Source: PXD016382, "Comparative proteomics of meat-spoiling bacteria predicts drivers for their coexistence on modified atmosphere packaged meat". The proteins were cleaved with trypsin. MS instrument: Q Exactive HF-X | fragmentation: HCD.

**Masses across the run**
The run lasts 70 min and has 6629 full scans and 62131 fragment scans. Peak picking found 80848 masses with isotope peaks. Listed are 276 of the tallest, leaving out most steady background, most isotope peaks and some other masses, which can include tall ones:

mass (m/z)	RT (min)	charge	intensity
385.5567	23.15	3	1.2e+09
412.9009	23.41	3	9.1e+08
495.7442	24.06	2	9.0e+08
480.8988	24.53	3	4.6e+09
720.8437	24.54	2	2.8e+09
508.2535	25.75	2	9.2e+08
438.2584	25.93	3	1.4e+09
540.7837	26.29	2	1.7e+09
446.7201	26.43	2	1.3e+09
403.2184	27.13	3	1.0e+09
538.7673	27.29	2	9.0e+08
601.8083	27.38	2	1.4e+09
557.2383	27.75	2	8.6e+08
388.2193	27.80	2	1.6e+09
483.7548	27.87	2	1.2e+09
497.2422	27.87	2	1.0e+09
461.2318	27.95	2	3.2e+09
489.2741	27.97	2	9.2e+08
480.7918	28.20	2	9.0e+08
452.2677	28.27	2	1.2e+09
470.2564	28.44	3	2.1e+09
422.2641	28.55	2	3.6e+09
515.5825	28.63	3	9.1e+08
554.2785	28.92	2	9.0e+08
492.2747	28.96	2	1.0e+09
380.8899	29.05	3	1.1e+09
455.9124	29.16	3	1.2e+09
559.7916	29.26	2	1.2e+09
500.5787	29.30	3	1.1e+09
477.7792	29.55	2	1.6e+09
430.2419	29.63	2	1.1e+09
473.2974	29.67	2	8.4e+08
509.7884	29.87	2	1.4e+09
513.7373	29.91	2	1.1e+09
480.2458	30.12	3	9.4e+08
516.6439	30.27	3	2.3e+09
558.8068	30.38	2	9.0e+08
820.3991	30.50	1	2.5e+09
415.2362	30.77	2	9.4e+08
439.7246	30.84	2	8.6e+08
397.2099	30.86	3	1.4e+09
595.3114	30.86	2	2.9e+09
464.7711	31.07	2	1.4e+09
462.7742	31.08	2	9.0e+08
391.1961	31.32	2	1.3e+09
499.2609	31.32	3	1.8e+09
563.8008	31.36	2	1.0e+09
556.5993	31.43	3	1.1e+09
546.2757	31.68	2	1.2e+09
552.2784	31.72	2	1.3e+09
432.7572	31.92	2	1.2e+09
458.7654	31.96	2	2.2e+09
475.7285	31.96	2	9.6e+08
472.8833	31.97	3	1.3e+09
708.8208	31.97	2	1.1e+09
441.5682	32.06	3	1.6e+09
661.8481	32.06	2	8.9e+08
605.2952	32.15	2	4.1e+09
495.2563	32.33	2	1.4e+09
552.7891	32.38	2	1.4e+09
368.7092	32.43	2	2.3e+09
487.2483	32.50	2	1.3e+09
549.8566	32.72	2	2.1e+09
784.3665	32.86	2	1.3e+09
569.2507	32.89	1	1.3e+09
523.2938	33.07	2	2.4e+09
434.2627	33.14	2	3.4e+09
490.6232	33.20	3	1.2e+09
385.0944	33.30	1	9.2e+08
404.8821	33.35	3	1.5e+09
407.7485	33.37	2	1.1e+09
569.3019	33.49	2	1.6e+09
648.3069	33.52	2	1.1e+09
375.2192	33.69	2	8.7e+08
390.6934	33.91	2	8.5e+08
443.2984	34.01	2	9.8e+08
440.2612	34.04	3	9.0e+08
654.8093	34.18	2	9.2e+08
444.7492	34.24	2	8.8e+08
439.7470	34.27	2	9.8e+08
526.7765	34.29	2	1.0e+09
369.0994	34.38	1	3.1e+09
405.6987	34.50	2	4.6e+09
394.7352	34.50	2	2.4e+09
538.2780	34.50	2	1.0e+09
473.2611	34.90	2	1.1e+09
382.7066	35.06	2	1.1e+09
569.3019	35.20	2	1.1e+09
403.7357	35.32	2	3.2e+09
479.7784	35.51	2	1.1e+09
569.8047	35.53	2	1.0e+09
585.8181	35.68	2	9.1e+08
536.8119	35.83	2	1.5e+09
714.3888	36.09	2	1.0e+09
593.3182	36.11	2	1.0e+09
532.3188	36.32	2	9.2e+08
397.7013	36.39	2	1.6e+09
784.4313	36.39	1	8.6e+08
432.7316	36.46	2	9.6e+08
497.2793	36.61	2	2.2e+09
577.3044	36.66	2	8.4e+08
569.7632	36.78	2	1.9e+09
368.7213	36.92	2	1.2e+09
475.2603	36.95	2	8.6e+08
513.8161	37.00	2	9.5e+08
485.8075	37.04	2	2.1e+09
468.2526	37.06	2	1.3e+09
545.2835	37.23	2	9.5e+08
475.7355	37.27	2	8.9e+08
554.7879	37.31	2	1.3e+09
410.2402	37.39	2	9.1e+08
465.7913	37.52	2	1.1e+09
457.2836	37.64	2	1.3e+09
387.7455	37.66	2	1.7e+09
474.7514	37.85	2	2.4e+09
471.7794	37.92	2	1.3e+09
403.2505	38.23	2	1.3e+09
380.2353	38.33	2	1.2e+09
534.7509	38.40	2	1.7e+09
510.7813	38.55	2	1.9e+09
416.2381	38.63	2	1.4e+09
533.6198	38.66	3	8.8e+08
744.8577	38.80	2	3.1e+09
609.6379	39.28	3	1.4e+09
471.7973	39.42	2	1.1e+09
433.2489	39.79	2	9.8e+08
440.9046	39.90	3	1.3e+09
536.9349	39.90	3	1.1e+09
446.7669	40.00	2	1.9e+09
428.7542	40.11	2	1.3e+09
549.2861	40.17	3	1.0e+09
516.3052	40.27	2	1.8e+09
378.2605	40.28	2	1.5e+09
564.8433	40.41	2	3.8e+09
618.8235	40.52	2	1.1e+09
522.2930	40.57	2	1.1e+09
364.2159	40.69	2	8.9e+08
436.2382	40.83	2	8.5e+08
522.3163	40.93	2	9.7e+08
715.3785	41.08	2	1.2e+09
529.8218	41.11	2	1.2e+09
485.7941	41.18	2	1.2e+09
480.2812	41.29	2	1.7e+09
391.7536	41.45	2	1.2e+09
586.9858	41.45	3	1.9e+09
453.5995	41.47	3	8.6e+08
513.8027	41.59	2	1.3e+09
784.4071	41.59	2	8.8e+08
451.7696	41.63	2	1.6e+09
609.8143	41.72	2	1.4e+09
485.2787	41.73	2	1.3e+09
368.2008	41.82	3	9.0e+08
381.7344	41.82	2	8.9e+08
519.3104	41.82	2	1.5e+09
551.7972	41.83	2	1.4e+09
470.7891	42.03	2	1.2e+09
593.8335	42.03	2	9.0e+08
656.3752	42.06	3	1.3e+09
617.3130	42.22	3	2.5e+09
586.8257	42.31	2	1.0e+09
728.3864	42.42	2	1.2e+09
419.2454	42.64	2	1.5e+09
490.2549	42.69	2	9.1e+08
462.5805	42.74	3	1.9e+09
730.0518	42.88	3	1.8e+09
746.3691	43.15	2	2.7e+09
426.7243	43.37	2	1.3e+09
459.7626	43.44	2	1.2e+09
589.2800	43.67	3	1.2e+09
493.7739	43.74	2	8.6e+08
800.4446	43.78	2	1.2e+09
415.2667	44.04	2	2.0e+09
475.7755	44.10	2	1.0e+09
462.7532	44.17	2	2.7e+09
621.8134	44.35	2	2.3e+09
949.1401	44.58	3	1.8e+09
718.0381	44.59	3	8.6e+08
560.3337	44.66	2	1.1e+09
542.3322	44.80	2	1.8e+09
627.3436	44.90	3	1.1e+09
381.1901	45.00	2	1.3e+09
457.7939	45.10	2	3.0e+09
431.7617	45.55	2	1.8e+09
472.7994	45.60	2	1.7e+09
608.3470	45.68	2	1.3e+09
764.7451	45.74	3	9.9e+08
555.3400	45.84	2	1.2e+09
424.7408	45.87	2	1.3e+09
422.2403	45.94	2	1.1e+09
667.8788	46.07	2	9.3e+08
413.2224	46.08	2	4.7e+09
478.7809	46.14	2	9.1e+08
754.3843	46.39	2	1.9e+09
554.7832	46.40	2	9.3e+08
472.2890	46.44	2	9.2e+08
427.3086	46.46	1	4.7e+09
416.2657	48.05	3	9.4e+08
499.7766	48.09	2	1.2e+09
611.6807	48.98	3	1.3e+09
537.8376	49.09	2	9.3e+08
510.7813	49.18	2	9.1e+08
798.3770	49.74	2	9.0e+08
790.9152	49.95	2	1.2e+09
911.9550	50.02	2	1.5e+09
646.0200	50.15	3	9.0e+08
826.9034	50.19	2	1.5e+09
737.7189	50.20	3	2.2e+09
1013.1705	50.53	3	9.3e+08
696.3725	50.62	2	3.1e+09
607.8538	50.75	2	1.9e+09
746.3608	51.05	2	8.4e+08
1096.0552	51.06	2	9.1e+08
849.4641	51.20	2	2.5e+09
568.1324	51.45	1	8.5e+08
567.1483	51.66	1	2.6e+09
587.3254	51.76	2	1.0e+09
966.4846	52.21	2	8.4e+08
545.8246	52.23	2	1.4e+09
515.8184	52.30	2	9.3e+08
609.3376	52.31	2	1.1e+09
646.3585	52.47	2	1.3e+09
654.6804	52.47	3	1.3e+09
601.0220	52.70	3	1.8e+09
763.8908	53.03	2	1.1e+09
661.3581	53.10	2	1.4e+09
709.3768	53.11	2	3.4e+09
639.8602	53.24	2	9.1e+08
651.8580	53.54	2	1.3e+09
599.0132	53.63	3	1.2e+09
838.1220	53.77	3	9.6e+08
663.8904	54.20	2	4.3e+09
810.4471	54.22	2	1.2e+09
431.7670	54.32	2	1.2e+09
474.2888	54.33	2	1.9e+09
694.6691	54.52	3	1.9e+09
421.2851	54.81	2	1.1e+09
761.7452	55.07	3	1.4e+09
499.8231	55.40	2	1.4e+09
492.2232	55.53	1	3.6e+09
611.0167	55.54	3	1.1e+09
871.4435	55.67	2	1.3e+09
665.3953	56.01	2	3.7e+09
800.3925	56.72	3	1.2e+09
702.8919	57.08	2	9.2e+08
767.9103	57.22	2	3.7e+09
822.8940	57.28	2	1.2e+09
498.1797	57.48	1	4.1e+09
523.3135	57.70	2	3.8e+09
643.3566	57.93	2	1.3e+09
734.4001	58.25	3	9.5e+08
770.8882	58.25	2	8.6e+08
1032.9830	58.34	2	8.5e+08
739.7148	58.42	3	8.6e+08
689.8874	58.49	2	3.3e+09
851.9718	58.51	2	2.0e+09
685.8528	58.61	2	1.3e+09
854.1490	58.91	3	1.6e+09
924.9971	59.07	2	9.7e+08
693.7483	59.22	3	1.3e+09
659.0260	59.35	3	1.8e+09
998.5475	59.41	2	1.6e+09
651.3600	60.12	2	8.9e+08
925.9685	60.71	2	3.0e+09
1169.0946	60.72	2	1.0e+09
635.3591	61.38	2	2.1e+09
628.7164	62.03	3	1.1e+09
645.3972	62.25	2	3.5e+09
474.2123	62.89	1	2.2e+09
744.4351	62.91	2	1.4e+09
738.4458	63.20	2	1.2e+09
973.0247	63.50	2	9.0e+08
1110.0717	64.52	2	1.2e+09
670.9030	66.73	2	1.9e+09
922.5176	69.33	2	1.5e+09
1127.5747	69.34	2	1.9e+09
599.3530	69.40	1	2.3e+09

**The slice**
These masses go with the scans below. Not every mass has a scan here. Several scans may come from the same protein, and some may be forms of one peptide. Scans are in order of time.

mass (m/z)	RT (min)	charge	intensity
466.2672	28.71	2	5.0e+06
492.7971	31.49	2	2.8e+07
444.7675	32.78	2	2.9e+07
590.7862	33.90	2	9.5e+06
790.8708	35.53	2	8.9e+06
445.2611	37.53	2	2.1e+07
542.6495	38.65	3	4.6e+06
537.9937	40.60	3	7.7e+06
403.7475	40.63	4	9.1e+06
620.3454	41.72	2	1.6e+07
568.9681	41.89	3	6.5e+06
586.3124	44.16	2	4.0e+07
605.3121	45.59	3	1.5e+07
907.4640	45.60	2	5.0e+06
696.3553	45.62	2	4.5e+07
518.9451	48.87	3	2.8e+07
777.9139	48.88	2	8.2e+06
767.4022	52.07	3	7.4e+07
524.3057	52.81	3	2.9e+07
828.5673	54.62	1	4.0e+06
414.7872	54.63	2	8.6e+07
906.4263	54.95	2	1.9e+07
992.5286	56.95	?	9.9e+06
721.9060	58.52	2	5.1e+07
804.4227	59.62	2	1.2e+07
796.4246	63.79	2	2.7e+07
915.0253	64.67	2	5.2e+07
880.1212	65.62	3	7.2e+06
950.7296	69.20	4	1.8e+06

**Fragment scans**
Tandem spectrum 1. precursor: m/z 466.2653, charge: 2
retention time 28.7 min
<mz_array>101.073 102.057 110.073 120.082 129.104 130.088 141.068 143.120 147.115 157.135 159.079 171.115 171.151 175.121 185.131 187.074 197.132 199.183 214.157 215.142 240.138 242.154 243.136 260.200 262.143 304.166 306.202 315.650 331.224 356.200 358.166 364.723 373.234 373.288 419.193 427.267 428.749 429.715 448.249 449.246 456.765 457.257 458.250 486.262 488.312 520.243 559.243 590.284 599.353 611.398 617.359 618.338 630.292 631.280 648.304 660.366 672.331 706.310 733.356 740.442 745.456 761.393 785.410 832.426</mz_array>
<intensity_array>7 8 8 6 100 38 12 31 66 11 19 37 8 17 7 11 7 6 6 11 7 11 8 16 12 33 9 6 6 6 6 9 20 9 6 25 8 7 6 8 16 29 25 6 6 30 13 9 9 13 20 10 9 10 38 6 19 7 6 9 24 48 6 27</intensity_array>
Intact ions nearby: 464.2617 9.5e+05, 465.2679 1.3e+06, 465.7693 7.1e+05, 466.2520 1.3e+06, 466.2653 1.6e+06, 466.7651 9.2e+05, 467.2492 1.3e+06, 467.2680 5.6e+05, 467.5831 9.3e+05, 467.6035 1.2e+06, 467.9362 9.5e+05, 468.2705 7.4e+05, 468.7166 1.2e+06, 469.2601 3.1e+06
Assignment: GEKEDILK
Match probability: 99%
Other contenders: -
Source protein: Tex family protein (RAK27_02240, A0AAW9K2F2)
What each peak is: 129.10 y1-H2O, 147.12 y1, 130.09 y1-NH3, 457.26 prec-H2O^2+, 745.46 y6, 373.23 y6^2+, 617.36 y5, 159.08 a2, 672.33 b6, 260.20 y2, 559.24 b5, 187.07 b2, 373.29 y3, 599.35 y5-H2O, 428.75 y7-H2O^2+, 102.06 imm(E), 486.26 internal KEDI, 358.17 internal EDI, 488.31 y4, 785.41 b7

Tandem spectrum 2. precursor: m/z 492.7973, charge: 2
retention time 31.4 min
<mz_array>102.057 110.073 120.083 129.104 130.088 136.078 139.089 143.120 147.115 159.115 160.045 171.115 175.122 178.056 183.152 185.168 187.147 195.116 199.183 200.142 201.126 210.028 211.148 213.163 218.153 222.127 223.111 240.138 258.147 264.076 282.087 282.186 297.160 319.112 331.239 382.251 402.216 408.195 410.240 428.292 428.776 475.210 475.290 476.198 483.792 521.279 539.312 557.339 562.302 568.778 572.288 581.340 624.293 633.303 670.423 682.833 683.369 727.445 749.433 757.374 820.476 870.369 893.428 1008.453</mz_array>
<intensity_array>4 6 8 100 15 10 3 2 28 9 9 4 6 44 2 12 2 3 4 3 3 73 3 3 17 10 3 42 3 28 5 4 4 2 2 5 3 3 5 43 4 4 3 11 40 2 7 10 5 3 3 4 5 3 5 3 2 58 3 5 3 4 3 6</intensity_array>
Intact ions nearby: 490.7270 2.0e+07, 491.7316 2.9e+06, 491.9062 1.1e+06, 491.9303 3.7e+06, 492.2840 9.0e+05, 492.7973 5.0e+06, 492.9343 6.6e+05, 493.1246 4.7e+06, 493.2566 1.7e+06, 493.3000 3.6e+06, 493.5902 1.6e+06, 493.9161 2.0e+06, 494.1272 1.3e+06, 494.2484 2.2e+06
Assignment: EKGLEPLAK
Match probability: 99%
Other contenders: -
Source protein: Tex family protein (RAK27_02240, A0AAW9K2F2)
What each peak is: 129.10 y1-H2O, 727.45 y7, 428.29 y4, 240.14 b2-H2O, 483.79 prec-H2O^2+, 147.12 y1, 218.15 y2, 130.09 y1-NH3, 557.34 y5, 670.42 y6, 297.16 b3-H2O, 282.19 internal PLA, 102.06 a1, 749.43 b7-H2O, 258.15 b2, 200.14 y2-H2O, 820.48 b8-H2O, 201.13 y2-NH3, 331.24 y3

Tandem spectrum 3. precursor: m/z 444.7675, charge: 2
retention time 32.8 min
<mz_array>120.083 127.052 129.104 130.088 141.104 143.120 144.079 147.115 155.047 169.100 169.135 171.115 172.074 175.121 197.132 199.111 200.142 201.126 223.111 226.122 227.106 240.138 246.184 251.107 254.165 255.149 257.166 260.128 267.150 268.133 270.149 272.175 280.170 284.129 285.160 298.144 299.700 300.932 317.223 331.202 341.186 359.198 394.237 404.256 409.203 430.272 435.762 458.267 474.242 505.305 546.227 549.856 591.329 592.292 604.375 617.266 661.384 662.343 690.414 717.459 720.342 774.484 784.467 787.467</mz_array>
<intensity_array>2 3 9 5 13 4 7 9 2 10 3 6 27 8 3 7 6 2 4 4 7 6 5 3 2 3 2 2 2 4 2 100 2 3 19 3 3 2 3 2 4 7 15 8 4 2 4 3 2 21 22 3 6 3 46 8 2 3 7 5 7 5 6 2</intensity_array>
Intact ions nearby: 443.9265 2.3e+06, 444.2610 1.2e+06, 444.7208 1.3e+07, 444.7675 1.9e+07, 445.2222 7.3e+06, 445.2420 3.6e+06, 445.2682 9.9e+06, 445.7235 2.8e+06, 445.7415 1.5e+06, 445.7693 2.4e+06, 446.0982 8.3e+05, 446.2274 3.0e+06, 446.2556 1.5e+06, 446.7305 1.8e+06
Assignment: NGIVTSAVK
Match probability: 99%
Other contenders: -
Source protein: Tex family protein (RAK27_02240, A0AAW9K2F2)
What each peak is: 604.38 y6, 172.07 b2, 505.31 y5, 285.16 b3, 129.10 y1-H2O, 147.12 y1, 404.26 y4, 359.20 internal VTSA, 144.08 a2, 774.48 y8, 717.46 y7, 246.18 y2, 130.09 y1-NH3, 268.13 b3-NH3, 435.76 prec-H2O^2+, 317.22 y3, 260.13 internal TSA, 267.15 b3-H2O, 257.17 a3, 155.05 b2-NH3

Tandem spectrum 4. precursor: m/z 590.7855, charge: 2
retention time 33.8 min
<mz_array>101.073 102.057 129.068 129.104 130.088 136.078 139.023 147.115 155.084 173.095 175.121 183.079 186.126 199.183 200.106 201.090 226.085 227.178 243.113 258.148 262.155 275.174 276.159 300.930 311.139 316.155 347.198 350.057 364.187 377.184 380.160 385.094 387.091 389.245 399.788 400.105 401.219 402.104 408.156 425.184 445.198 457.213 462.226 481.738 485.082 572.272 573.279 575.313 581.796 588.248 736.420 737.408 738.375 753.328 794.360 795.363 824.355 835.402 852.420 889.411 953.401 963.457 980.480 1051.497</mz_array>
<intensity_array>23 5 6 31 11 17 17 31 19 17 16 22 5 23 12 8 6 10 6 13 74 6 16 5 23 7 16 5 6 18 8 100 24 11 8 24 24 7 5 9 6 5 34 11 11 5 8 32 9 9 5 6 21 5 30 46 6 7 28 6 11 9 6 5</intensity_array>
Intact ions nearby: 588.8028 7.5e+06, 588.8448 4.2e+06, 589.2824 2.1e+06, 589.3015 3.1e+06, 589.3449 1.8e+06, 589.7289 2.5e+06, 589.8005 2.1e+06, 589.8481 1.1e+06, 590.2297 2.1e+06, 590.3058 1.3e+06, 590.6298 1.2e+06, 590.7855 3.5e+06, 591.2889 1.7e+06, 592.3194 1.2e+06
Assignment: EAQNYLDAEK
Match probability: 99%
Other contenders: -
Source protein: Tex family protein (RAK27_02240, A0AAW9K2F2)
What each peak is: 462.23 y4, 575.31 y5, 147.12 y1, 129.10 y1-H2O, 852.42 y7, 101.07 imm(Q), 311.14 b3-H2O, 183.08 b2-H2O, 738.38 y6, 136.08 imm(Y), 173.10 a2, 347.20 y3, 276.16 y2, 258.15 y2-H2O, 481.74 y8-H2O^2+, 130.09 y1-NH3, 588.25 b5-H2O, 963.46 y8-NH3, 425.18 b4-H2O, 201.09 b2, 835.40 y7-NH3, 445.20 y4-NH3, 980.48 y8, 102.06 a1

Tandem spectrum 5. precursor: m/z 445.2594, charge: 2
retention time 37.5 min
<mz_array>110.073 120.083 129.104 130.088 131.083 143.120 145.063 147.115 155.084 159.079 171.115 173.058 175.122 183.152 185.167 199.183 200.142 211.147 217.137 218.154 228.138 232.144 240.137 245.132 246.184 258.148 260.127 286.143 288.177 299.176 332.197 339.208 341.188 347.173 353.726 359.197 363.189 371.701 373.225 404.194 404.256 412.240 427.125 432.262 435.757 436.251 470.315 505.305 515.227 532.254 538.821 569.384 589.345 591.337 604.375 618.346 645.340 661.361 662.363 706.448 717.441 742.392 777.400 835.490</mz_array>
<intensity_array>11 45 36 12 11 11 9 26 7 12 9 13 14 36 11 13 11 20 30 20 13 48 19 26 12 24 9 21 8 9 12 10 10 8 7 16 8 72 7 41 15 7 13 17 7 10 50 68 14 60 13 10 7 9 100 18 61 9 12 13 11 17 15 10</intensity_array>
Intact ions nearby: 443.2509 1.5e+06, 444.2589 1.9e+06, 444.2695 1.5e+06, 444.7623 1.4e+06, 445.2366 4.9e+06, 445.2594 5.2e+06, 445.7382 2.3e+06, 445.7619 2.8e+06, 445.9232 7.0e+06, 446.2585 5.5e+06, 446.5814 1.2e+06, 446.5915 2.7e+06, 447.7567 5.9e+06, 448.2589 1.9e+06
Relative to scan 3, this peptide measures about 0.98 Da heavier. The peaks in common include that scan's y1, y2, y4, y5 and y6. Moved by the same mass: scan 3's b2 to 173.06, b3 to 286.14.
Assignment: N(+0.98)GIVTSAVK
Match probability: 98%
Other contenders: -
Source protein: Tex family protein (RAK27_02240, A0AAW9K2F2)
What each peak is: 604.38 y6, 505.31 y5, 129.10 y1-H2O, 147.12 y1, 258.15 a3, 286.14 b3, 359.20 internal VTSA, 404.26 y4, 173.06 b2, 130.09 y1-NH3, 246.18 y2, 436.25 prec-H2O^2+, 145.06 a2, 260.13 internal TSA

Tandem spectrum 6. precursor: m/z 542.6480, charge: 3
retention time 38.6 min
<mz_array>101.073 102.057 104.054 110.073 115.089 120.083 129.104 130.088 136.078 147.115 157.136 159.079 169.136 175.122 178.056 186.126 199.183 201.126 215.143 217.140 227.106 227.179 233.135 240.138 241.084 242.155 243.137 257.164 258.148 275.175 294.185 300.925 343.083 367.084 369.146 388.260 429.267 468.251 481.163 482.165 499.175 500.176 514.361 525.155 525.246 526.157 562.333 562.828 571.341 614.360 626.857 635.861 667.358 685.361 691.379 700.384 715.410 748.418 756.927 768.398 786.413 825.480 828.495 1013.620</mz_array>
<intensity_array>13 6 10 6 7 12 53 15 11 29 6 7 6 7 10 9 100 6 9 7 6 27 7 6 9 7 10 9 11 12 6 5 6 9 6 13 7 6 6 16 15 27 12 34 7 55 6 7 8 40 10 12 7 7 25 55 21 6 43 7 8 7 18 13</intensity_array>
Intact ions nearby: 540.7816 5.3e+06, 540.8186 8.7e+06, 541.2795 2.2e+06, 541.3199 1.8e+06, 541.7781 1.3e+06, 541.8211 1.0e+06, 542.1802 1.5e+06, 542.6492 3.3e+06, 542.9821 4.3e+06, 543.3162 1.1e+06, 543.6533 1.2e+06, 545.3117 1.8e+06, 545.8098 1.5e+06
Assignment: IIEEQGKLTPELQK
Match probability: 99%
Other contenders: -
Source protein: Tex family protein (RAK27_02240, A0AAW9K2F2)
What each peak is: 199.18 a2, 700.38 y12^2+, 129.10 y1-H2O, 756.93 y13^2+, 614.36 y5, 147.12 y1, 227.18 b2, 691.38 y12-H2O^2+, 715.41 y6, 828.50 y7, 130.09 y1-NH3, 101.07 imm(Q), 1013.62 y9, 388.26 y3, 275.18 y2, 635.86 y11^2+, 258.15 y2-NH3, 243.14 internal IE, 626.86 y11-H2O^2+, 186.13 internal GK, 215.14 internal LT, 257.16 y2-H2O, 571.34 y10^2+, 242.16 internal LQ, 562.83 y10-NH3^2+, 562.33 y10-H2O^2+, 468.25 internal PELQ, 102.06 imm(E), 227.11 internal PE, 748.42 y13-NH3^2+

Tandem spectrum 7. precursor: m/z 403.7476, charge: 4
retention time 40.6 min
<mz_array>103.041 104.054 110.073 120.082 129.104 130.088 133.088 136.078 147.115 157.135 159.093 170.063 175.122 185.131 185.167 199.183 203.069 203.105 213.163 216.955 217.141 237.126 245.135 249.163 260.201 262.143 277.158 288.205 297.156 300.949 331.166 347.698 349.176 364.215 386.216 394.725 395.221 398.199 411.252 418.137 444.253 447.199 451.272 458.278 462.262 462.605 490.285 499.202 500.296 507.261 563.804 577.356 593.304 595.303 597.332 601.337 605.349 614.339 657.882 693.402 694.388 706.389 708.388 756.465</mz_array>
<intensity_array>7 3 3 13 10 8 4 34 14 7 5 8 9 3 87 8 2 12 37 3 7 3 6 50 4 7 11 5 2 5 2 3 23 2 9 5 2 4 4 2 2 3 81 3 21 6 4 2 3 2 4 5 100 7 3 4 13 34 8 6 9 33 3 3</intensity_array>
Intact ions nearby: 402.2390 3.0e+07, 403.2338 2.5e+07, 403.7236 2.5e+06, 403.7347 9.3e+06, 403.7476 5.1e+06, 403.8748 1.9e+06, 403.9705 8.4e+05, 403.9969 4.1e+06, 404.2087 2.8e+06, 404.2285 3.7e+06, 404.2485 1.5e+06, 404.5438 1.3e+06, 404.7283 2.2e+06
Assignment: ILALNRGEKEDILK
Match probability: 85%
Other contenders: -
Source protein: Tex family protein (RAK27_02240, A0AAW9K2F2)
What each peak is: 147.12 y1, 129.10 y1-H2O, 199.18 a2, 130.09 y1-NH3, 657.88 y11^2+, 693.40 y12^2+, 462.61 y12^3+, 260.20 y2, 601.34 y10^2+, 500.30 y13^3+

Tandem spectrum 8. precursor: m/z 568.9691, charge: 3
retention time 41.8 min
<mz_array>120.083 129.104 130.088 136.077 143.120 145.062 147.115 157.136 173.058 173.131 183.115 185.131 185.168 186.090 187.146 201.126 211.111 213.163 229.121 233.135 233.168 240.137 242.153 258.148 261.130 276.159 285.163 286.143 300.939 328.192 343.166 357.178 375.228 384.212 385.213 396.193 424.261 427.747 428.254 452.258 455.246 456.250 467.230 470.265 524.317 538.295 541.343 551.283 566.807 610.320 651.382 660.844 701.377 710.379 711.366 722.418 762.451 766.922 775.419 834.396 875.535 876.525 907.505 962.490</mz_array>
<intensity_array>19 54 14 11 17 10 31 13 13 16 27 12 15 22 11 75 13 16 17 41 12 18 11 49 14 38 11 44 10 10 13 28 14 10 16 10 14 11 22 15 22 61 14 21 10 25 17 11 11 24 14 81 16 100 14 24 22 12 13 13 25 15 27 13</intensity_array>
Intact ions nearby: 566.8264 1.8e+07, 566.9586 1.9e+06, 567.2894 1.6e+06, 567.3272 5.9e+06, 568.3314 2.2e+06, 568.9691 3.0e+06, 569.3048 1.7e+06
Compared with scan 5, the neutral mass is about 815.38 Da heavier. Recurring here: scan 5's b2, b3 and y1.
Assignment: N(+0.98)GIVTSAVKDAEKDEK
Match probability: 98%
Other contenders: -
Source protein: Tex family protein (RAK27_02240, A0AAW9K2F2)
What each peak is: 710.38 y13^2+, 660.84 y12^2+, 129.10 y1-H2O, 258.15 a3, 286.14 b3, 276.16 y2, 147.12 y1, 610.32 y11^2+, 385.21 b4, 701.38 y13-H2O^2+, 130.09 y1-NH3, 834.40 y7, 173.06 b2, 962.49 y8, 766.92 y14^2+, 566.81 y10^2+, 145.06 a2

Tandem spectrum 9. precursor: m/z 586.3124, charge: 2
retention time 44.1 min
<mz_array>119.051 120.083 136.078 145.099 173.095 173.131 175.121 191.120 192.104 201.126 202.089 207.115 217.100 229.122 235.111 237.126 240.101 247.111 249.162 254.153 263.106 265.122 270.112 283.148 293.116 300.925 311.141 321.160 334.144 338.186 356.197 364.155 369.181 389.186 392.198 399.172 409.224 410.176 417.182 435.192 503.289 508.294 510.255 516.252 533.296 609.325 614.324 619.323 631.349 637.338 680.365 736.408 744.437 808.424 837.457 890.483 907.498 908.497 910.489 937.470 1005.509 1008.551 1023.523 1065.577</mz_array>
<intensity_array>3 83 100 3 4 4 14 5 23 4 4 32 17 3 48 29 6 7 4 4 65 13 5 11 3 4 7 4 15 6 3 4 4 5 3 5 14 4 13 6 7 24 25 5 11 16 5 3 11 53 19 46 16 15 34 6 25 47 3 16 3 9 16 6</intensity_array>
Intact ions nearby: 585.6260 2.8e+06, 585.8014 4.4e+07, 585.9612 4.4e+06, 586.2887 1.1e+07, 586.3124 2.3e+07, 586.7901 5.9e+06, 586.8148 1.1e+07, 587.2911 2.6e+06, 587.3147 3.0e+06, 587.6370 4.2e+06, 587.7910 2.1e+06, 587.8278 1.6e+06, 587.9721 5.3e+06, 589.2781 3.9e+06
Assignment: YTYLQNLEK
Match probability: 99%
Other contenders: -
Source protein: Tex family protein (RAK27_02240, A0AAW9K2F2)
What each peak is: 136.08 imm(Y), 237.13 a2, 907.50 y7, 744.44 y6, 265.12 b2, 631.35 y5, 1008.55 y8, 247.11 b2-H2O, 503.29 y4, 890.48 y7-NH3, 614.32 y5-NH3, 410.18 b3-H2O, 356.20 internal LQN
Probable second peptide in the scan: FDATVEVAYR, charge 2, m/z 585.80; its peaks: 175.12 y1, 263.11 b2, 334.14 b3, 338.19 y2, 409.22 y3, 435.19 b4, 508.29 y4, 637.34 y5, 736.41 y6, 837.46 y7, 908.50 y8, 1023.52 y9

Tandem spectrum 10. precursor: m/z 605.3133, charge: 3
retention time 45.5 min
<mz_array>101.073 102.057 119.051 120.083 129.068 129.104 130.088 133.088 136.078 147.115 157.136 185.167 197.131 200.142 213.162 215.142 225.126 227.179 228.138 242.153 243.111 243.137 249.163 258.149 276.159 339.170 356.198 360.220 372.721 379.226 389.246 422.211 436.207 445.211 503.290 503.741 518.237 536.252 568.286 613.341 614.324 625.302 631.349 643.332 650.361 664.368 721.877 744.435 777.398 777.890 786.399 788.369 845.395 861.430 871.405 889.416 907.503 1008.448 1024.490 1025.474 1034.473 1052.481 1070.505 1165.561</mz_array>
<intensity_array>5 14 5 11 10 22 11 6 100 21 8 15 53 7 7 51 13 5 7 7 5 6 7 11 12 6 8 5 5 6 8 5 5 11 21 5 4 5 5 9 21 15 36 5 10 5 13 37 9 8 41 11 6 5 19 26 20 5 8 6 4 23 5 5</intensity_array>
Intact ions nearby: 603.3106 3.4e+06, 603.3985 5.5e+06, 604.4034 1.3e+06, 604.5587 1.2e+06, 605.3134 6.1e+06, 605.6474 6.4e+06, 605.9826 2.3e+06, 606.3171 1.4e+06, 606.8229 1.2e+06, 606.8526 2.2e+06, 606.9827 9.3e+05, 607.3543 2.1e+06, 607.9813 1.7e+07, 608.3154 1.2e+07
Compared with scan 9, the neutral mass is about 642.31 Da heavier. Shared peaks include that scan's y4, y5, y6 and y7.
Assignment: EIEDRYTYLQNLEK
Match probability: 99%
Other contenders: -
Source protein: Tex family protein (RAK27_02240, A0AAW9K2F2)
What each peak is: 136.08 imm(Y), 215.14 a2, 786.40 y12^2+, 744.44 y6, 631.35 y5, 889.42 b7-H2O, 1052.48 b8-H2O, 129.10 y1-H2O, 147.12 y1, 614.32 y5-NH3, 503.29 y4, 907.50 y7, 625.30 b5-H2O, 102.06 a1, 721.88 y11^2+, 225.13 b2-H2O, 276.16 y2, 445.21 b7-H2O^2+, 130.09 y1-NH3, 258.15 y2-H2O, 788.37 b6-H2O, 613.34 y5-H2O, 777.40 y12-H2O^2+, 777.89 y12-NH3^2+, 389.25 y3, 356.20 internal LQN, 242.15 internal LQ, 228.14 internal NL, 200.14 internal NL-CO, 243.14 b2, 101.07 imm(Q), 372.72 y6^2+, 536.25 internal DRYT, 1165.56 b9-H2O, 664.37 y10^2+, 243.11 internal QN

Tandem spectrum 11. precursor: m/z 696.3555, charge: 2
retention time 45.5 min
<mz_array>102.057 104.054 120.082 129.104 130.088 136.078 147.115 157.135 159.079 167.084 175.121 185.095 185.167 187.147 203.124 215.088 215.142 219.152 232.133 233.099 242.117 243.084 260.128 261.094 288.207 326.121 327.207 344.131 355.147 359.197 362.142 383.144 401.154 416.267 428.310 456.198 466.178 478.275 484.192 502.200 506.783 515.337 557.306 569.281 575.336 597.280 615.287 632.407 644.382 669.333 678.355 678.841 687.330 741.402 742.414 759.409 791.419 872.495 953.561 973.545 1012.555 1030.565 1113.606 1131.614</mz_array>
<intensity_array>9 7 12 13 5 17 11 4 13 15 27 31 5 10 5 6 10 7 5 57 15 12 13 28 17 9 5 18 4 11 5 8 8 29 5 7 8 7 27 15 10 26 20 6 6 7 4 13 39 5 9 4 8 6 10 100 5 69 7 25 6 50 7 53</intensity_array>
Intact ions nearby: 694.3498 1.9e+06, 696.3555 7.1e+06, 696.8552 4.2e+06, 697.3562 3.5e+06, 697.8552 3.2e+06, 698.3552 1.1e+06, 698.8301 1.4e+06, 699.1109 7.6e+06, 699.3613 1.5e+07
Assignment: EMTGTLDEVQIR
Match probability: 99%
Other contenders: -
Source protein: Tex family protein (RAK27_02240, A0AAW9K2F2)
What each peak is: 759.41 y6, 872.50 y7, 233.10 a2, 1131.61 y10, 1030.57 y9, 644.38 y5, 416.27 y3, 261.09 b2, 175.12 y1, 515.34 y4, 973.55 y8, 557.31 y10-H2O^2+, 344.13 b3-H2O, 288.21 y2, 242.12 internal TGT-H2O, 502.20 b5-H2O, 260.13 internal TGT, 159.08 internal TG, 243.08 b2-H2O, 187.15 internal TL-CO, 215.14 internal TL, 506.78 y9-H2O^2+, 102.06 a1, 401.15 b4-H2O, 104.05 imm(M), 478.28 y8-H2O^2+, 1113.61 y10-H2O, 1012.56 y9-H2O, 741.40 y6-H2O, 362.14 b3, 615.29 b6-H2O

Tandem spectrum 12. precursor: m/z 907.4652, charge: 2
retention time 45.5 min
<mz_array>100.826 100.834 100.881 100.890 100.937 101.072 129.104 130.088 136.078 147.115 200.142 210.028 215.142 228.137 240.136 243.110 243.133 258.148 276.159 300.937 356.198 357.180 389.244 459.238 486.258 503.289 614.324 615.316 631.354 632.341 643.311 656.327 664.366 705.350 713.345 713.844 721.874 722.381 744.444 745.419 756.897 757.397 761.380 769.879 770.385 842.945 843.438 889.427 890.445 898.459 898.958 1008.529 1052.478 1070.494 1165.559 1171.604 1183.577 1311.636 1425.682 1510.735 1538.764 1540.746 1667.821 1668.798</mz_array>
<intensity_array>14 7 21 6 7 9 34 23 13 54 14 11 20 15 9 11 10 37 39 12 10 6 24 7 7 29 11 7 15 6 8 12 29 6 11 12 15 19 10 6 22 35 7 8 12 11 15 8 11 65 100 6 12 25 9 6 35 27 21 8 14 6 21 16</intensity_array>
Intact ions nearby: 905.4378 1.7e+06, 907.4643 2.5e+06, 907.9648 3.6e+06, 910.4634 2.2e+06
The same neutral mass as scan 10, at another charge and at about the same time. Shared peaks include scan 10's y1, y2, y3, y4, y5, y6, y10^2+ and y11^2+.
Assignment: EIEDRYTYLQNLEK
Match probability: 99%
Other contenders: -
Source protein: Tex family protein (RAK27_02240, A0AAW9K2F2)
What each peak is: 898.96 prec-NH3^2+, 898.46 prec-H2O^2+, 147.12 y1, 276.16 y2, 258.15 y2-H2O, 1183.58 b9, 129.10 y1-H2O, 664.37 y10^2+, 503.29 y4, 1311.64 b10, 1070.49 b8, 389.24 y3, 130.09 y1-NH3, 1425.68 b11, 1667.82 b13, 215.14 a2, 722.38 y11^2+ 13C, 228.14 internal NL, 631.35 y5, 721.87 y11^2+, 1538.76 b12, 200.14 internal NL-CO, 136.08 imm(Y), 770.39 b12^2+ 13C, 656.33 b10^2+, 713.84 b11^2+ 13C, 1052.48 b8-H2O, 713.35 b11^2+, 614.32 y5-NH3, 243.11 internal QN, 842.95 y13^2+, 744.44 y6, 243.13 b2, 356.20 internal LQN, 101.07 imm(Q), 1165.56 b9-H2O, 769.88 b12^2+, 889.43 b7-H2O, 643.31 b5, 761.38 b12-NH3^2+, 486.26 y4-NH3, 615.32 a5, 1171.60 y9, 357.18 internal NLE

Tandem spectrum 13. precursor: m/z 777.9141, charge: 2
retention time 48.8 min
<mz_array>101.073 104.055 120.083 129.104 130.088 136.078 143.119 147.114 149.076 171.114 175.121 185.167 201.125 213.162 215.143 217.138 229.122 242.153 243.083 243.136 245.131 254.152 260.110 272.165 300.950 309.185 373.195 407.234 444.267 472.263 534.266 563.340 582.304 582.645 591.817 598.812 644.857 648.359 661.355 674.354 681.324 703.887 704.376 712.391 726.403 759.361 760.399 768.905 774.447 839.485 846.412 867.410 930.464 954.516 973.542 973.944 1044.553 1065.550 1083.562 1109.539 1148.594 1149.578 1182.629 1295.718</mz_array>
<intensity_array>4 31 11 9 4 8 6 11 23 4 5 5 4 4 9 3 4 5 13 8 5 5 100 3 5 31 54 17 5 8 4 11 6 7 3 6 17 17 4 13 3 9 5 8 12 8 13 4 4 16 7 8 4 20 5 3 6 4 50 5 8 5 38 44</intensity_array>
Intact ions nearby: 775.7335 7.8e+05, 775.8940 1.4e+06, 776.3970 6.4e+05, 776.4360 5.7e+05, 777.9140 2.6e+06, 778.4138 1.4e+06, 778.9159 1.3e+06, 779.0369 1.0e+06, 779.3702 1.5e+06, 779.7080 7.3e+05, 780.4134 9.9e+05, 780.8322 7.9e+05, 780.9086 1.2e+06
Assignment: MQLVEDLYRPYK
Match probability: 99%
Other contenders: -
Source protein: Tex family protein (RAK27_02240, A0AAW9K2F2)
What each peak is: 260.11 b2, 373.20 b3, 1083.56 y8, 1295.72 y10, 1182.63 y9, 104.06 imm(M), 954.52 y7, 648.36 y10^2+, 407.23 y3, 839.49 y6, 243.08 b2-NH3, 726.40 y5, 563.34 y4, 147.11 y1, 129.10 y1-H2O, 136.08 imm(Y), 712.39 y11^2+, 472.26 b4, 1148.59 b9, 185.17 internal LV-CO, 242.15 internal QL, 444.27 a4, 1065.55 y8-H2O, 229.12 internal VE, 130.09 y1-NH3, 201.13 internal VE-CO, 101.07 imm(Q), 768.91 prec-H2O^2+, 213.16 internal LV, 591.82 y9^2+

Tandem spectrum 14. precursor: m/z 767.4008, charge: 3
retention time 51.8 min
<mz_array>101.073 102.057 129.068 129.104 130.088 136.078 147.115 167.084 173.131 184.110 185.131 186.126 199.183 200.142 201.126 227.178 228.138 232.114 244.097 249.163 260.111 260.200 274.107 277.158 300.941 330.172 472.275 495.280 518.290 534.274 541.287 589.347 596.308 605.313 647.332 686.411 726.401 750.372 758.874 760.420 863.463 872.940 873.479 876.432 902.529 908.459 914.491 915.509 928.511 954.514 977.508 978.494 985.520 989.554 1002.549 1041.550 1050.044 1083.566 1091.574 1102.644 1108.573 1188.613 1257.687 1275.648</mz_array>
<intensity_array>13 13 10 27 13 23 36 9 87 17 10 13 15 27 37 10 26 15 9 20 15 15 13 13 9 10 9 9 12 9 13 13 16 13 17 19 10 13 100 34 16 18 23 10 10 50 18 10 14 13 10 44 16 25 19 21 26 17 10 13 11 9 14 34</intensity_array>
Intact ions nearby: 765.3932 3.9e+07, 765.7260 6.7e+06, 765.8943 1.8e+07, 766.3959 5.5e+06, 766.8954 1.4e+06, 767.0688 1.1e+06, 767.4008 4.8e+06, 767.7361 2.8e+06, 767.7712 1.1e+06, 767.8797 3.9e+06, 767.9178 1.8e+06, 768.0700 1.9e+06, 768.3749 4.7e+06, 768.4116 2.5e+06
Assignment: SIETADKMQLVEDLYRPYK isolated at M+1
Match probability: 85%
Other contenders: -
Source protein: Tex family protein (RAK27_02240, A0AAW9K2F2)
What each peak is: 173.13 a2, 201.13 b2, 147.12 y1, 129.10 y1-H2O, 1050.04 y17^2+, 136.08 imm(Y), 1083.57 y8, 985.52 y16^2+, 130.09 y1-NH3, 101.07 imm(Q), 954.51 y7, 102.06 imm(E), 726.40 y5, 876.43 b8, 330.17 b3

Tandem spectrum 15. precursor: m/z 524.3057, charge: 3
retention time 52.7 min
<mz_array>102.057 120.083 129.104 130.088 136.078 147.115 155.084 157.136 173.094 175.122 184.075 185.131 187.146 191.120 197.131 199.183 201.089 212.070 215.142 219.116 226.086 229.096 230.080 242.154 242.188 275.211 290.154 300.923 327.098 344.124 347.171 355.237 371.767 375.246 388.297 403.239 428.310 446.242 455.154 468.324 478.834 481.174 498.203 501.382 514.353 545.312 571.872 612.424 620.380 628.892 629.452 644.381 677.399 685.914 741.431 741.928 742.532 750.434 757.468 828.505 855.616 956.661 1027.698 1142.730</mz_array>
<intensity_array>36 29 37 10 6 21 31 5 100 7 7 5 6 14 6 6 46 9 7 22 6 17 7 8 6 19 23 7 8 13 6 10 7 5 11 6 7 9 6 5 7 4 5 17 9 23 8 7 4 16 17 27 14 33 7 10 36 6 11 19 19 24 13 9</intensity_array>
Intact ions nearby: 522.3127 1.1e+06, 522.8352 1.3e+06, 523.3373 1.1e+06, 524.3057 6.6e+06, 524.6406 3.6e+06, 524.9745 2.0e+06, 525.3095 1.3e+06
Assignment: AENNDATILQLLKK
Match probability: 99%
Other contenders: -
Source protein: Tex family protein (RAK27_02240, A0AAW9K2F2)
What each peak is: 173.09 a2, 201.09 b2, 129.10 y1-H2O, 742.53 y6, 102.06 imm(E), 685.91 y12^2+, 956.66 y8, 147.12 y1, 855.62 y7, 275.21 y2, 229.10 internal NN, 501.38 y4, 628.89 y11^2+, 677.40 y12-NH3^2+, 1027.70 y9, 344.12 internal NND, 388.30 y3, 355.24 internal ILQ, 741.93 y13-NH3^2+, 130.09 y1-NH3, 514.35 y9^2+, 1142.73 y10, 242.15 internal LQ, 571.87 y10^2+, 478.83 y8^2+, 741.43 y13-H2O^2+, 428.31 y7^2+, 230.08 internal ND, 215.14 internal TI, 371.77 y6^2+, 187.15 internal TI-CO, 750.43 y13^2+, 197.13 internal TI-H2O, 242.19 internal LK, 468.32 internal ILQL, 620.38 y11-NH3^2+

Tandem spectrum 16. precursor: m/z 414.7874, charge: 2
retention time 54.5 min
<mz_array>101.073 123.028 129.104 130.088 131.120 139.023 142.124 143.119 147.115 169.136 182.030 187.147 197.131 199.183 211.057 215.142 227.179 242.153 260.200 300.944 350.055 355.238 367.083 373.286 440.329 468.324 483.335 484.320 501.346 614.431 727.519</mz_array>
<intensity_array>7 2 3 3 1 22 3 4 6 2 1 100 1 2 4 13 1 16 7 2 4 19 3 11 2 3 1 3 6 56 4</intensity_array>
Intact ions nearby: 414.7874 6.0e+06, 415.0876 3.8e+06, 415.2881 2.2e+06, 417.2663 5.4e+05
Assignment: TILQLLK
Match probability: 99%
Other contenders: -
Source protein: Tex family protein (RAK27_02240, A0AAW9K2F2)
What each peak is: 187.15 a2, 614.43 y5, 355.24 internal ILQ, 242.15 internal LQ, 215.14 b2, 373.29 y3, 101.07 imm(Q), 260.20 y2, 501.35 y4, 147.12 y1, 727.52 y6, 468.32 internal ILQL, 129.10 y1-H2O, 484.32 y4-NH3, 130.09 y1-NH3, 199.18 internal IL-CO, 483.34 y4-H2O, 197.13 b2-H2O, 227.18 internal IL

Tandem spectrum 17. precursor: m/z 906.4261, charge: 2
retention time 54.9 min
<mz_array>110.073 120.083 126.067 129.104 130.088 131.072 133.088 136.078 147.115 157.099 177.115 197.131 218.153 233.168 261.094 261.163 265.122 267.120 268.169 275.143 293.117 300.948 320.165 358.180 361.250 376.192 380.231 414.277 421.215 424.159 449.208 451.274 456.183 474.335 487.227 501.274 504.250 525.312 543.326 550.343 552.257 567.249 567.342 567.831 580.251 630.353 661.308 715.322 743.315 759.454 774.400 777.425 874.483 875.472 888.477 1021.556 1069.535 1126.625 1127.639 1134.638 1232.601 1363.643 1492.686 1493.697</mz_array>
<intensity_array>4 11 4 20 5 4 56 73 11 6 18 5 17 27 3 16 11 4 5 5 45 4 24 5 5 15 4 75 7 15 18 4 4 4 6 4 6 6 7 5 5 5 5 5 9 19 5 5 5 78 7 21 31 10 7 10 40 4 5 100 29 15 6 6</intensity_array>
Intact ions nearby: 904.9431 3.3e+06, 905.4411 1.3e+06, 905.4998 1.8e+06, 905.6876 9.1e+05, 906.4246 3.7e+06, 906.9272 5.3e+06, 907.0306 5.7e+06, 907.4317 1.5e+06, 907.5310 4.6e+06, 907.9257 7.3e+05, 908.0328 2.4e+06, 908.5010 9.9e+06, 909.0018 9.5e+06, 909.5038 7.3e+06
Assignment: GVYEMYYEFSEPVAK
Match probability: 99%
Other contenders: -
Source protein: Tex family protein (RAK27_02240, A0AAW9K2F2)
What each peak is: 414.28 y4, 136.08 imm(Y), 293.12 internal YE, 1069.54 y9, 1232.60 y10, 320.17 b3, 777.43 y7, 129.10 a2, 630.35 y6, 449.21 b4, 218.15 y2, 1363.64 y11, 424.16 internal YEM, 120.08 imm(F), 265.12 internal YE-CO, 147.12 y1, 580.25 b5, 421.22 a4, 543.33 y5, 525.31 y5-H2O, 1493.70 y12 13C, 1492.69 y12, 157.10 b2, 743.32 b6, 268.17 internal PVA, 130.09 y1-NH3, 552.26 a5, 715.32 a6, 197.13 internal PV, 456.18 internal YYE, 261.09 internal EM

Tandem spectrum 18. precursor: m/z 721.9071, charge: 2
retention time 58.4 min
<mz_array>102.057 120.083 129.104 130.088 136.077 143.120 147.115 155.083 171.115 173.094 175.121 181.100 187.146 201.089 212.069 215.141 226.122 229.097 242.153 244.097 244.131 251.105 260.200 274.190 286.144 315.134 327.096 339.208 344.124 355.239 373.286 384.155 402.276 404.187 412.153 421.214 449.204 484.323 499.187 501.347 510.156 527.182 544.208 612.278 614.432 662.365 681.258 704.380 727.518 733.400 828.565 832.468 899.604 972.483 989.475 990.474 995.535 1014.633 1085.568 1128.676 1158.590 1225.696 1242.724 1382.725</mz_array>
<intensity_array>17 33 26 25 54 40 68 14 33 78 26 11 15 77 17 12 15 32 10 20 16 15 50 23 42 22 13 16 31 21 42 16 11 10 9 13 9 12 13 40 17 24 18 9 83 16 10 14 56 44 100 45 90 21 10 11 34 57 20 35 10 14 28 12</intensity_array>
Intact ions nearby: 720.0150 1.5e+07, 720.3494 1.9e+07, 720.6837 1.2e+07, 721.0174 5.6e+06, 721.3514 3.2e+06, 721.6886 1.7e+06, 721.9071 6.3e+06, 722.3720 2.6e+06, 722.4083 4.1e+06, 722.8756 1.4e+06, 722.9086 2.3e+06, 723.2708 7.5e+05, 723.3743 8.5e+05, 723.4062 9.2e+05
Compared with scan 15, this peptide measures about 128.10 Da lighter. Recurring here: scan 15's b2 and y1. Moved by the same mass: that scan's y3 to 260.20 (y2 here), y4 to 373.29 (y3 here), y6 to 614.43 (y5 here), y7 to 727.52 (y6 here), y8 to 828.57 (y7 here).
Assignment: AENNDATILQLLK
Match probability: 99%
Other contenders: -
Source protein: Tex family protein (RAK27_02240, A0AAW9K2F2)
What each peak is: 828.57 y7, 899.60 y8, 614.43 y5, 173.09 a2, 201.09 b2, 147.12 y1, 1014.63 y9, 727.52 y6, 260.20 y2, 373.29 y3, 501.35 y4, 1128.68 y10, 229.10 internal NN, 344.12 internal NND, 1242.72 y11, 129.10 y1-H2O, 130.09 y1-NH3, 527.18 b5-NH3, 315.13 b3, 355.24 internal ILQ, 244.10 internal EN, 544.21 b5, 102.06 imm(E), 187.15 internal TI-CO, 1225.70 y11-NH3, 484.32 y4-NH3, 215.14 internal TI, 242.15 internal LQ, 412.15 b4-NH3
Probable second peptide in the scan: GLDYYVAMEAALK, charge 2, m/z 722.37; its peaks: 171.12 b2, 286.14 b3, 402.28 y4, 612.28 b5, 662.37 y6, 733.40 y7, 832.47 y8, 995.54 y9

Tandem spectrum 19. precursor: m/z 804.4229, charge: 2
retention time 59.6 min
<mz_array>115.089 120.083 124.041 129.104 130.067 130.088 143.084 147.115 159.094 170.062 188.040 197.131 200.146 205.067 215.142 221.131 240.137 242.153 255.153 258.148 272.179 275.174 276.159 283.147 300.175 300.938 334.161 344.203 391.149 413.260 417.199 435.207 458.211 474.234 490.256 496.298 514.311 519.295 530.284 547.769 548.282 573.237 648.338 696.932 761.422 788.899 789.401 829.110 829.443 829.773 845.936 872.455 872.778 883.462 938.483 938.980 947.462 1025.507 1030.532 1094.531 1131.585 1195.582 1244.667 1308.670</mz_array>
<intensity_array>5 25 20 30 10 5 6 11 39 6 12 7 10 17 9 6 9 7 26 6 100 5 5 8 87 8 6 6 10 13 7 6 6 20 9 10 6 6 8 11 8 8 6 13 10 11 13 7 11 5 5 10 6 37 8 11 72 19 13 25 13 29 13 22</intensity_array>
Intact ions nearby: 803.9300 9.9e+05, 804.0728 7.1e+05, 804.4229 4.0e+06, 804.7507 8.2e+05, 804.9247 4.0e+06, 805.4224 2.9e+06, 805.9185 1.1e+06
Assignment: WLLTFPM(+15.99)NVDVEK
Match probability: 99%
Other contenders: -
Source protein: Tex family protein (RAK27_02240, A0AAW9K2F2)
What each peak is: 272.18 a2, 300.18 b2, 947.46 y8, 159.09 imm(W), 883.46 y8-CH4SO, 129.10 y1-H2O, 1195.58 y10, 120.08 imm(F), 1094.53 y9, 1308.67 y11, 474.23 y8^2+, 1030.53 y9-CH4SO, 413.26 b3, 1131.59 y10-CH4SO, 1244.67 y11-CH4SO, 547.77 y9^2+, 147.12 y1, 496.30 b4-H2O, 215.14 internal LT, 490.26 y4, 197.13 internal LT-H2O, 417.20 y7-NH3^2+, 514.31 b4, 458.21 internal PM(+15.99)NV, 258.15 y2-H2O, 276.16 y2, 130.09 y1-NH3

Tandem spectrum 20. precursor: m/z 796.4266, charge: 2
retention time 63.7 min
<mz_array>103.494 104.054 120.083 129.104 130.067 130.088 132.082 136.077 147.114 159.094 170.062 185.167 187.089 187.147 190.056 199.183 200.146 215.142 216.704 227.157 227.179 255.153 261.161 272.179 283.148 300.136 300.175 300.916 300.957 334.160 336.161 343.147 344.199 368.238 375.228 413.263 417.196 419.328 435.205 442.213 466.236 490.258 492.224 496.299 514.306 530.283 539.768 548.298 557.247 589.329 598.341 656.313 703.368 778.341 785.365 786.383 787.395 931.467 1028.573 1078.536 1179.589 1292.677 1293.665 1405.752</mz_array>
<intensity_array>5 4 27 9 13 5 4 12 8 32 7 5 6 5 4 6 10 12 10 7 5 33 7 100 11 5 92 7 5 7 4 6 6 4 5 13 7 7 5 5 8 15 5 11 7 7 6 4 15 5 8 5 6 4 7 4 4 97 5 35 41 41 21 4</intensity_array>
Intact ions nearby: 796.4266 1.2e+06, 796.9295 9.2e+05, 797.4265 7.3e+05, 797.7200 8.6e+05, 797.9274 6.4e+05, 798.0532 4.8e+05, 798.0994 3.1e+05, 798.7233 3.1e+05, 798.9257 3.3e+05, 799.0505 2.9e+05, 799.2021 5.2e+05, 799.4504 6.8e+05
Compared with scan 19, this peptide measures about 15.99 Da lighter. Shared peaks include scan 19's b2, b3, b4, y1 and y4. Moved by the same mass, divided by the ion's charge: that scan's y8 to 931.47, y8^2+ to 466.24, y9 to 1078.54, y9^2+ to 539.77, y10 to 1179.59.
Assignment: WLLTFPMNVDVEK
Match probability: 99%
Other contenders: -
Source protein: Tex family protein (RAK27_02240, A0AAW9K2F2)
What each peak is: 272.18 a2, 931.47 y8, 300.18 b2, 1292.68 y11, 1179.59 y10, 1078.54 y9, 159.09 imm(W), 120.08 imm(F), 490.26 y4, 557.25 internal PMNVD, 413.26 b3, 215.14 internal LT, 496.30 b4-H2O, 129.10 y1-H2O, 466.24 y8^2+, 147.11 y1, 514.31 b4, 199.18 internal LL-CO, 703.37 y6, 539.77 y9^2+, 343.15 internal PMN, 187.15 internal LT-CO, 375.23 y3, 442.21 internal PMNV, 589.33 y5, 656.31 internal PMNVDV, 227.18 internal LL, 130.09 y1-NH3, 1405.75 y12, 104.05 imm(M)

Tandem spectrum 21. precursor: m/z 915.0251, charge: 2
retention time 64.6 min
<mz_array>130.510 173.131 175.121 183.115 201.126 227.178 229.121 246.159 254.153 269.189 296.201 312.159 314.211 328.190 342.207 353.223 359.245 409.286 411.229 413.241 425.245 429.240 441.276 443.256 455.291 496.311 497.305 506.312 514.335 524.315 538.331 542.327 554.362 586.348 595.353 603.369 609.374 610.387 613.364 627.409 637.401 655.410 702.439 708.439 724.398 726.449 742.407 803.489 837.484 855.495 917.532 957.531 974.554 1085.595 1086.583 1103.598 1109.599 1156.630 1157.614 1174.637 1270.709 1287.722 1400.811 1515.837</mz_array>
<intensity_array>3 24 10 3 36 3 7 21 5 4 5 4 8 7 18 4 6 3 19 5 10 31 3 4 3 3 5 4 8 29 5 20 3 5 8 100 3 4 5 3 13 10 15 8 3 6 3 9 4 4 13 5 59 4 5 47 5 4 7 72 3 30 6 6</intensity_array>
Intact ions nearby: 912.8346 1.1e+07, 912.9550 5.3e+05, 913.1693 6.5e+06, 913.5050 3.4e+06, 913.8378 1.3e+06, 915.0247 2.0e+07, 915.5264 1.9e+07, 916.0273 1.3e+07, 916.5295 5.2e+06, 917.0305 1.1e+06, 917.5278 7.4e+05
Assignment: TVLDLLAEGNTVPFIAR
Match probability: 99%
Other contenders: -
Source protein: Tex family protein (RAK27_02240, A0AAW9K2F2)
What each peak is: 603.37 y5, 1174.64 y11, 974.55 y9, 1103.60 y10, 201.13 b2, 429.24 b4, 1287.72 y12, 524.32 b5-H2O, 173.13 a2, 246.16 y2, 542.33 b5, 411.23 b4-H2O, 342.21 internal LDL, 702.44 y6, 637.40 b6-H2O, 917.53 y8, 175.12 y1, 655.41 b6, 803.49 y7, 708.44 b7-H2O, 314.21 b3, 229.12 internal LD, 1157.61 y11-NH3, 328.19 internal VLD, 1400.81 y13, 726.45 b7, 359.25 y3, 1515.84 y14, 957.53 y9-NH3, 586.35 y5-NH3, 296.20 b3-H2O, 1109.60 b11-H2O, 855.50 b8, 506.31 y4, 1156.63 y11-H2O, 837.48 b8-H2O, 1085.60 y10-H2O, 441.28 internal VLDL, 455.29 internal LDLL, 183.12 b2-H2O, 227.18 internal LL

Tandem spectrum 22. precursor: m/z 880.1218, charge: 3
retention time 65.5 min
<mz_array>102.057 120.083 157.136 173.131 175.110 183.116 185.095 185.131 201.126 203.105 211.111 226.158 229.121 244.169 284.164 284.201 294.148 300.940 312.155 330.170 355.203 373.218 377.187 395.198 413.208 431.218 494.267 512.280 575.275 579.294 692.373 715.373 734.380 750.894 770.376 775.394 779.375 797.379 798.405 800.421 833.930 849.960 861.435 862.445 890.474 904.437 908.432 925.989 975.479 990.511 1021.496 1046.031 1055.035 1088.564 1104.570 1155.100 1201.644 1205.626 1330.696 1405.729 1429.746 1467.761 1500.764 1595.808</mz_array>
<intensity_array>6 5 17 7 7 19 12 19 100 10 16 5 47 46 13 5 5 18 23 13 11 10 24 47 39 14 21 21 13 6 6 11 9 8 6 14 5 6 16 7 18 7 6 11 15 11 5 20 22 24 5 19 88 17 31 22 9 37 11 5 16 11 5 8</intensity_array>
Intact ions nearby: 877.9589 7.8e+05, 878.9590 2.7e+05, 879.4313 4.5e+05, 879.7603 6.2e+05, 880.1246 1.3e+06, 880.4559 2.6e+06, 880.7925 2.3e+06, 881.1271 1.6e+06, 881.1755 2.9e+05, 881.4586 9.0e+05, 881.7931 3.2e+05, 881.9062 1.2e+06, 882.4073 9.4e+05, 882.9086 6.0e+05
Assignment: EVTTVEEALAGAHEILAESISDEPK
Match probability: 99%
Other contenders: -
Source protein: Tex family protein (RAK27_02240, A0AAW9K2F2)
What each peak is: 201.13 a2, 1055.04 y20^2+, 229.12 b2, 244.17 y2, 413.21 b4-H2O, 1205.63 y23^2+, 1104.57 y21^2+, 990.51 y19^2+, 312.16 b3-H2O, 1155.10 y22^2+, 975.48 y9, 512.28 b5-H2O, 925.99 y18^2+, 185.13 internal AL, 1046.03 y20-H2O^2+, 833.93 y16^2+, 1088.56 y10, 157.14 internal AL-CO, 798.41 y15^2+, 211.11 b2-H2O, 890.47 y17^2+, 775.39 y7, 431.22 b4, 330.17 b3, 575.28 y5, 185.10 internal TT-H2O, 355.20 y3-H2O, 1330.70 y12, 1467.76 y13, 904.44 y8, 373.22 y3, 203.11 internal TT, 1201.64 y11, 734.38 y13^2+, 1595.81 y15, 175.11 internal TT-CO, 770.38 b7-H2O, 102.06 a1, 226.16 y2-H2O

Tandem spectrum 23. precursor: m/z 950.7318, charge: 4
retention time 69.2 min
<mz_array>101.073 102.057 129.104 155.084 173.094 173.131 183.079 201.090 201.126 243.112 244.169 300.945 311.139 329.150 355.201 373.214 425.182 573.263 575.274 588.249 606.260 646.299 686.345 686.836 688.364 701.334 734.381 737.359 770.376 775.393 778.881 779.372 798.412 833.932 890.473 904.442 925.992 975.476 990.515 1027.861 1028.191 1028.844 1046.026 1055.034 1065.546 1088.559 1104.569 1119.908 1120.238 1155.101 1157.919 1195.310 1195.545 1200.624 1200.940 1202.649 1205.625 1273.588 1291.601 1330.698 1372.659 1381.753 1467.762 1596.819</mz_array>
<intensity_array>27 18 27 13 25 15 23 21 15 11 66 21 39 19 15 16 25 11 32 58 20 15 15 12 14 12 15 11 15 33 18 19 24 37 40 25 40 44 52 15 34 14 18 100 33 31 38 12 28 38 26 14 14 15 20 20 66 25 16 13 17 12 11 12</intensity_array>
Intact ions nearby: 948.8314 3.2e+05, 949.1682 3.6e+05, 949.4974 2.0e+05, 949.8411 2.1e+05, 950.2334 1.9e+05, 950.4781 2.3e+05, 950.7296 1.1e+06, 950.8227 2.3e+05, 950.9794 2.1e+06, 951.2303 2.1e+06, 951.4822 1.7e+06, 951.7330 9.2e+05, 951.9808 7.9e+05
Against scan 22, this peptide measures about 1161.55 Da heavier. Shared peaks include that scan's y16^2+, y17^2+, y18^2+, y19^2+, y20^2+, y21^2+, y22^2+ and y23^2+.
Assignment: EAQNYLDAEKEVTTVEEALAGAHEILAESISDEPK
Match probability: 99%
Other contenders: -
Source protein: Tex family protein (RAK27_02240, A0AAW9K2F2)
What each peak is: 1055.03 y20^2+, 244.17 y2, 1205.63 y23^2+, 588.25 b5-H2O, 990.52 y19^2+, 975.48 y9, 890.47 y17^2+, 925.99 y18^2+, 311.14 b3-H2O, 1104.57 y21^2+, 1155.10 y22^2+, 833.93 y16^2+, 1028.19 y29^3+ 13C, 775.39 y7, 1065.55 y30^3+, 575.27 y5, 1088.56 y10, 1120.24 y31^3+ 13C, 129.10 y1-H2O, 101.07 imm(Q), 1157.92 y32^3+, 425.18 b4-H2O, 1273.59 b11-H2O, 904.44 y8, 173.09 a2, 798.41 y15^2+, 183.08 b2-H2O, 201.09 b2, 606.26 b5, 329.15 b3, 102.06 a1, 1046.03 y20-H2O^2+, 1372.66 b12-H2O, 373.21 y3, 1291.60 b11, 173.13 internal VT-CO, 1027.86 y29^3+, 355.20 y3-H2O, 646.30 b11^2+, 201.13 internal VT, 734.38 y13^2+, 688.36 y6, 1330.70 y12, 686.84 b12-H2O^2+, 701.33 b6-H2O, 1119.91 y31^3+, 737.36 b13-H2O^2+, 243.11 internal QN, 573.26 b10-NH3^2+, 1467.76 y13

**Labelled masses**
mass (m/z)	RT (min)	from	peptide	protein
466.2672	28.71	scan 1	GEKEDILK	Tex family protein (A0AAW9K2F2)
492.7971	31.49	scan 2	EKGLEPLAK	Tex family protein (A0AAW9K2F2)
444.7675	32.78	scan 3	NGIVTSAVK	Tex family protein (A0AAW9K2F2)
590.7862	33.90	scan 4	EAQNYLDAEK	Tex family protein (A0AAW9K2F2)
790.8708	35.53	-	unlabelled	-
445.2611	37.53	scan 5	N(+0.98)GIVTSAVK	Tex family protein (A0AAW9K2F2)
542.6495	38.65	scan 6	IIEEQGKLTPELQK	Tex family protein (A0AAW9K2F2)
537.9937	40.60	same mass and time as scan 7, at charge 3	ILALNRGEKEDILK	Tex family protein (A0AAW9K2F2)
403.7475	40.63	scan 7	ILALNRGEKEDILK	Tex family protein (A0AAW9K2F2)
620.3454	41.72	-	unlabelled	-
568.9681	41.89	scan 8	N(+0.98)GIVTSAVKDAEKDEK	Tex family protein (A0AAW9K2F2)
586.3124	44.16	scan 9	YTYLQNLEK	Tex family protein (A0AAW9K2F2)
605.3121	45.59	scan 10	EIEDRYTYLQNLEK	Tex family protein (A0AAW9K2F2)
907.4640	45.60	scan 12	EIEDRYTYLQNLEK	Tex family protein (A0AAW9K2F2)
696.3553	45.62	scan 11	EMTGTLDEVQIR	Tex family protein (A0AAW9K2F2)
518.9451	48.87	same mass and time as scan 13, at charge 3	MQLVEDLYRPYK	Tex family protein (A0AAW9K2F2)
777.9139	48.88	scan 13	MQLVEDLYRPYK	Tex family protein (A0AAW9K2F2)
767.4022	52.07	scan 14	SIETADKMQLVEDLYRPYK isolated at M+1	Tex family protein (A0AAW9K2F2)
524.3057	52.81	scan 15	AENNDATILQLLKK	Tex family protein (A0AAW9K2F2)
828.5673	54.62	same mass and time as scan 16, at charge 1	TILQLLK	Tex family protein (A0AAW9K2F2)
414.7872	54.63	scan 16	TILQLLK	Tex family protein (A0AAW9K2F2)
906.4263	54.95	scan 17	GVYEMYYEFSEPVAK	Tex family protein (A0AAW9K2F2)
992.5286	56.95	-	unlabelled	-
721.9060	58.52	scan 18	AENNDATILQLLK	Tex family protein (A0AAW9K2F2)
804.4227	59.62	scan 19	WLLTFPM(+15.99)NVDVEK	Tex family protein (A0AAW9K2F2)
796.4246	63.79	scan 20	WLLTFPMNVDVEK	Tex family protein (A0AAW9K2F2)
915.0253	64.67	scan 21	TVLDLLAEGNTVPFIAR	Tex family protein (A0AAW9K2F2)
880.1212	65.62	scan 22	EVTTVEEALAGAHEILAESISDEPK	Tex family protein (A0AAW9K2F2)
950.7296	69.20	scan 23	EAQNYLDAEKEVTTVEEALAGAHEILAESISDEPK	Tex family protein (A0AAW9K2F2)

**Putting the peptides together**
- Scans 1, 2, 3, 4, 5, 6, 7, 8, 9, 10, 11, 12, 13, 14, 15, 16, 17, 18, 19, 20, 21, 22 and 23: 20 peptides of Tex family protein (RAK27_02240, A0AAW9K2F2). These scans cover residues 2-15, 27-43, 47-72, 80-112, 124-180, 192-222 and 228-241 of its 727 residues.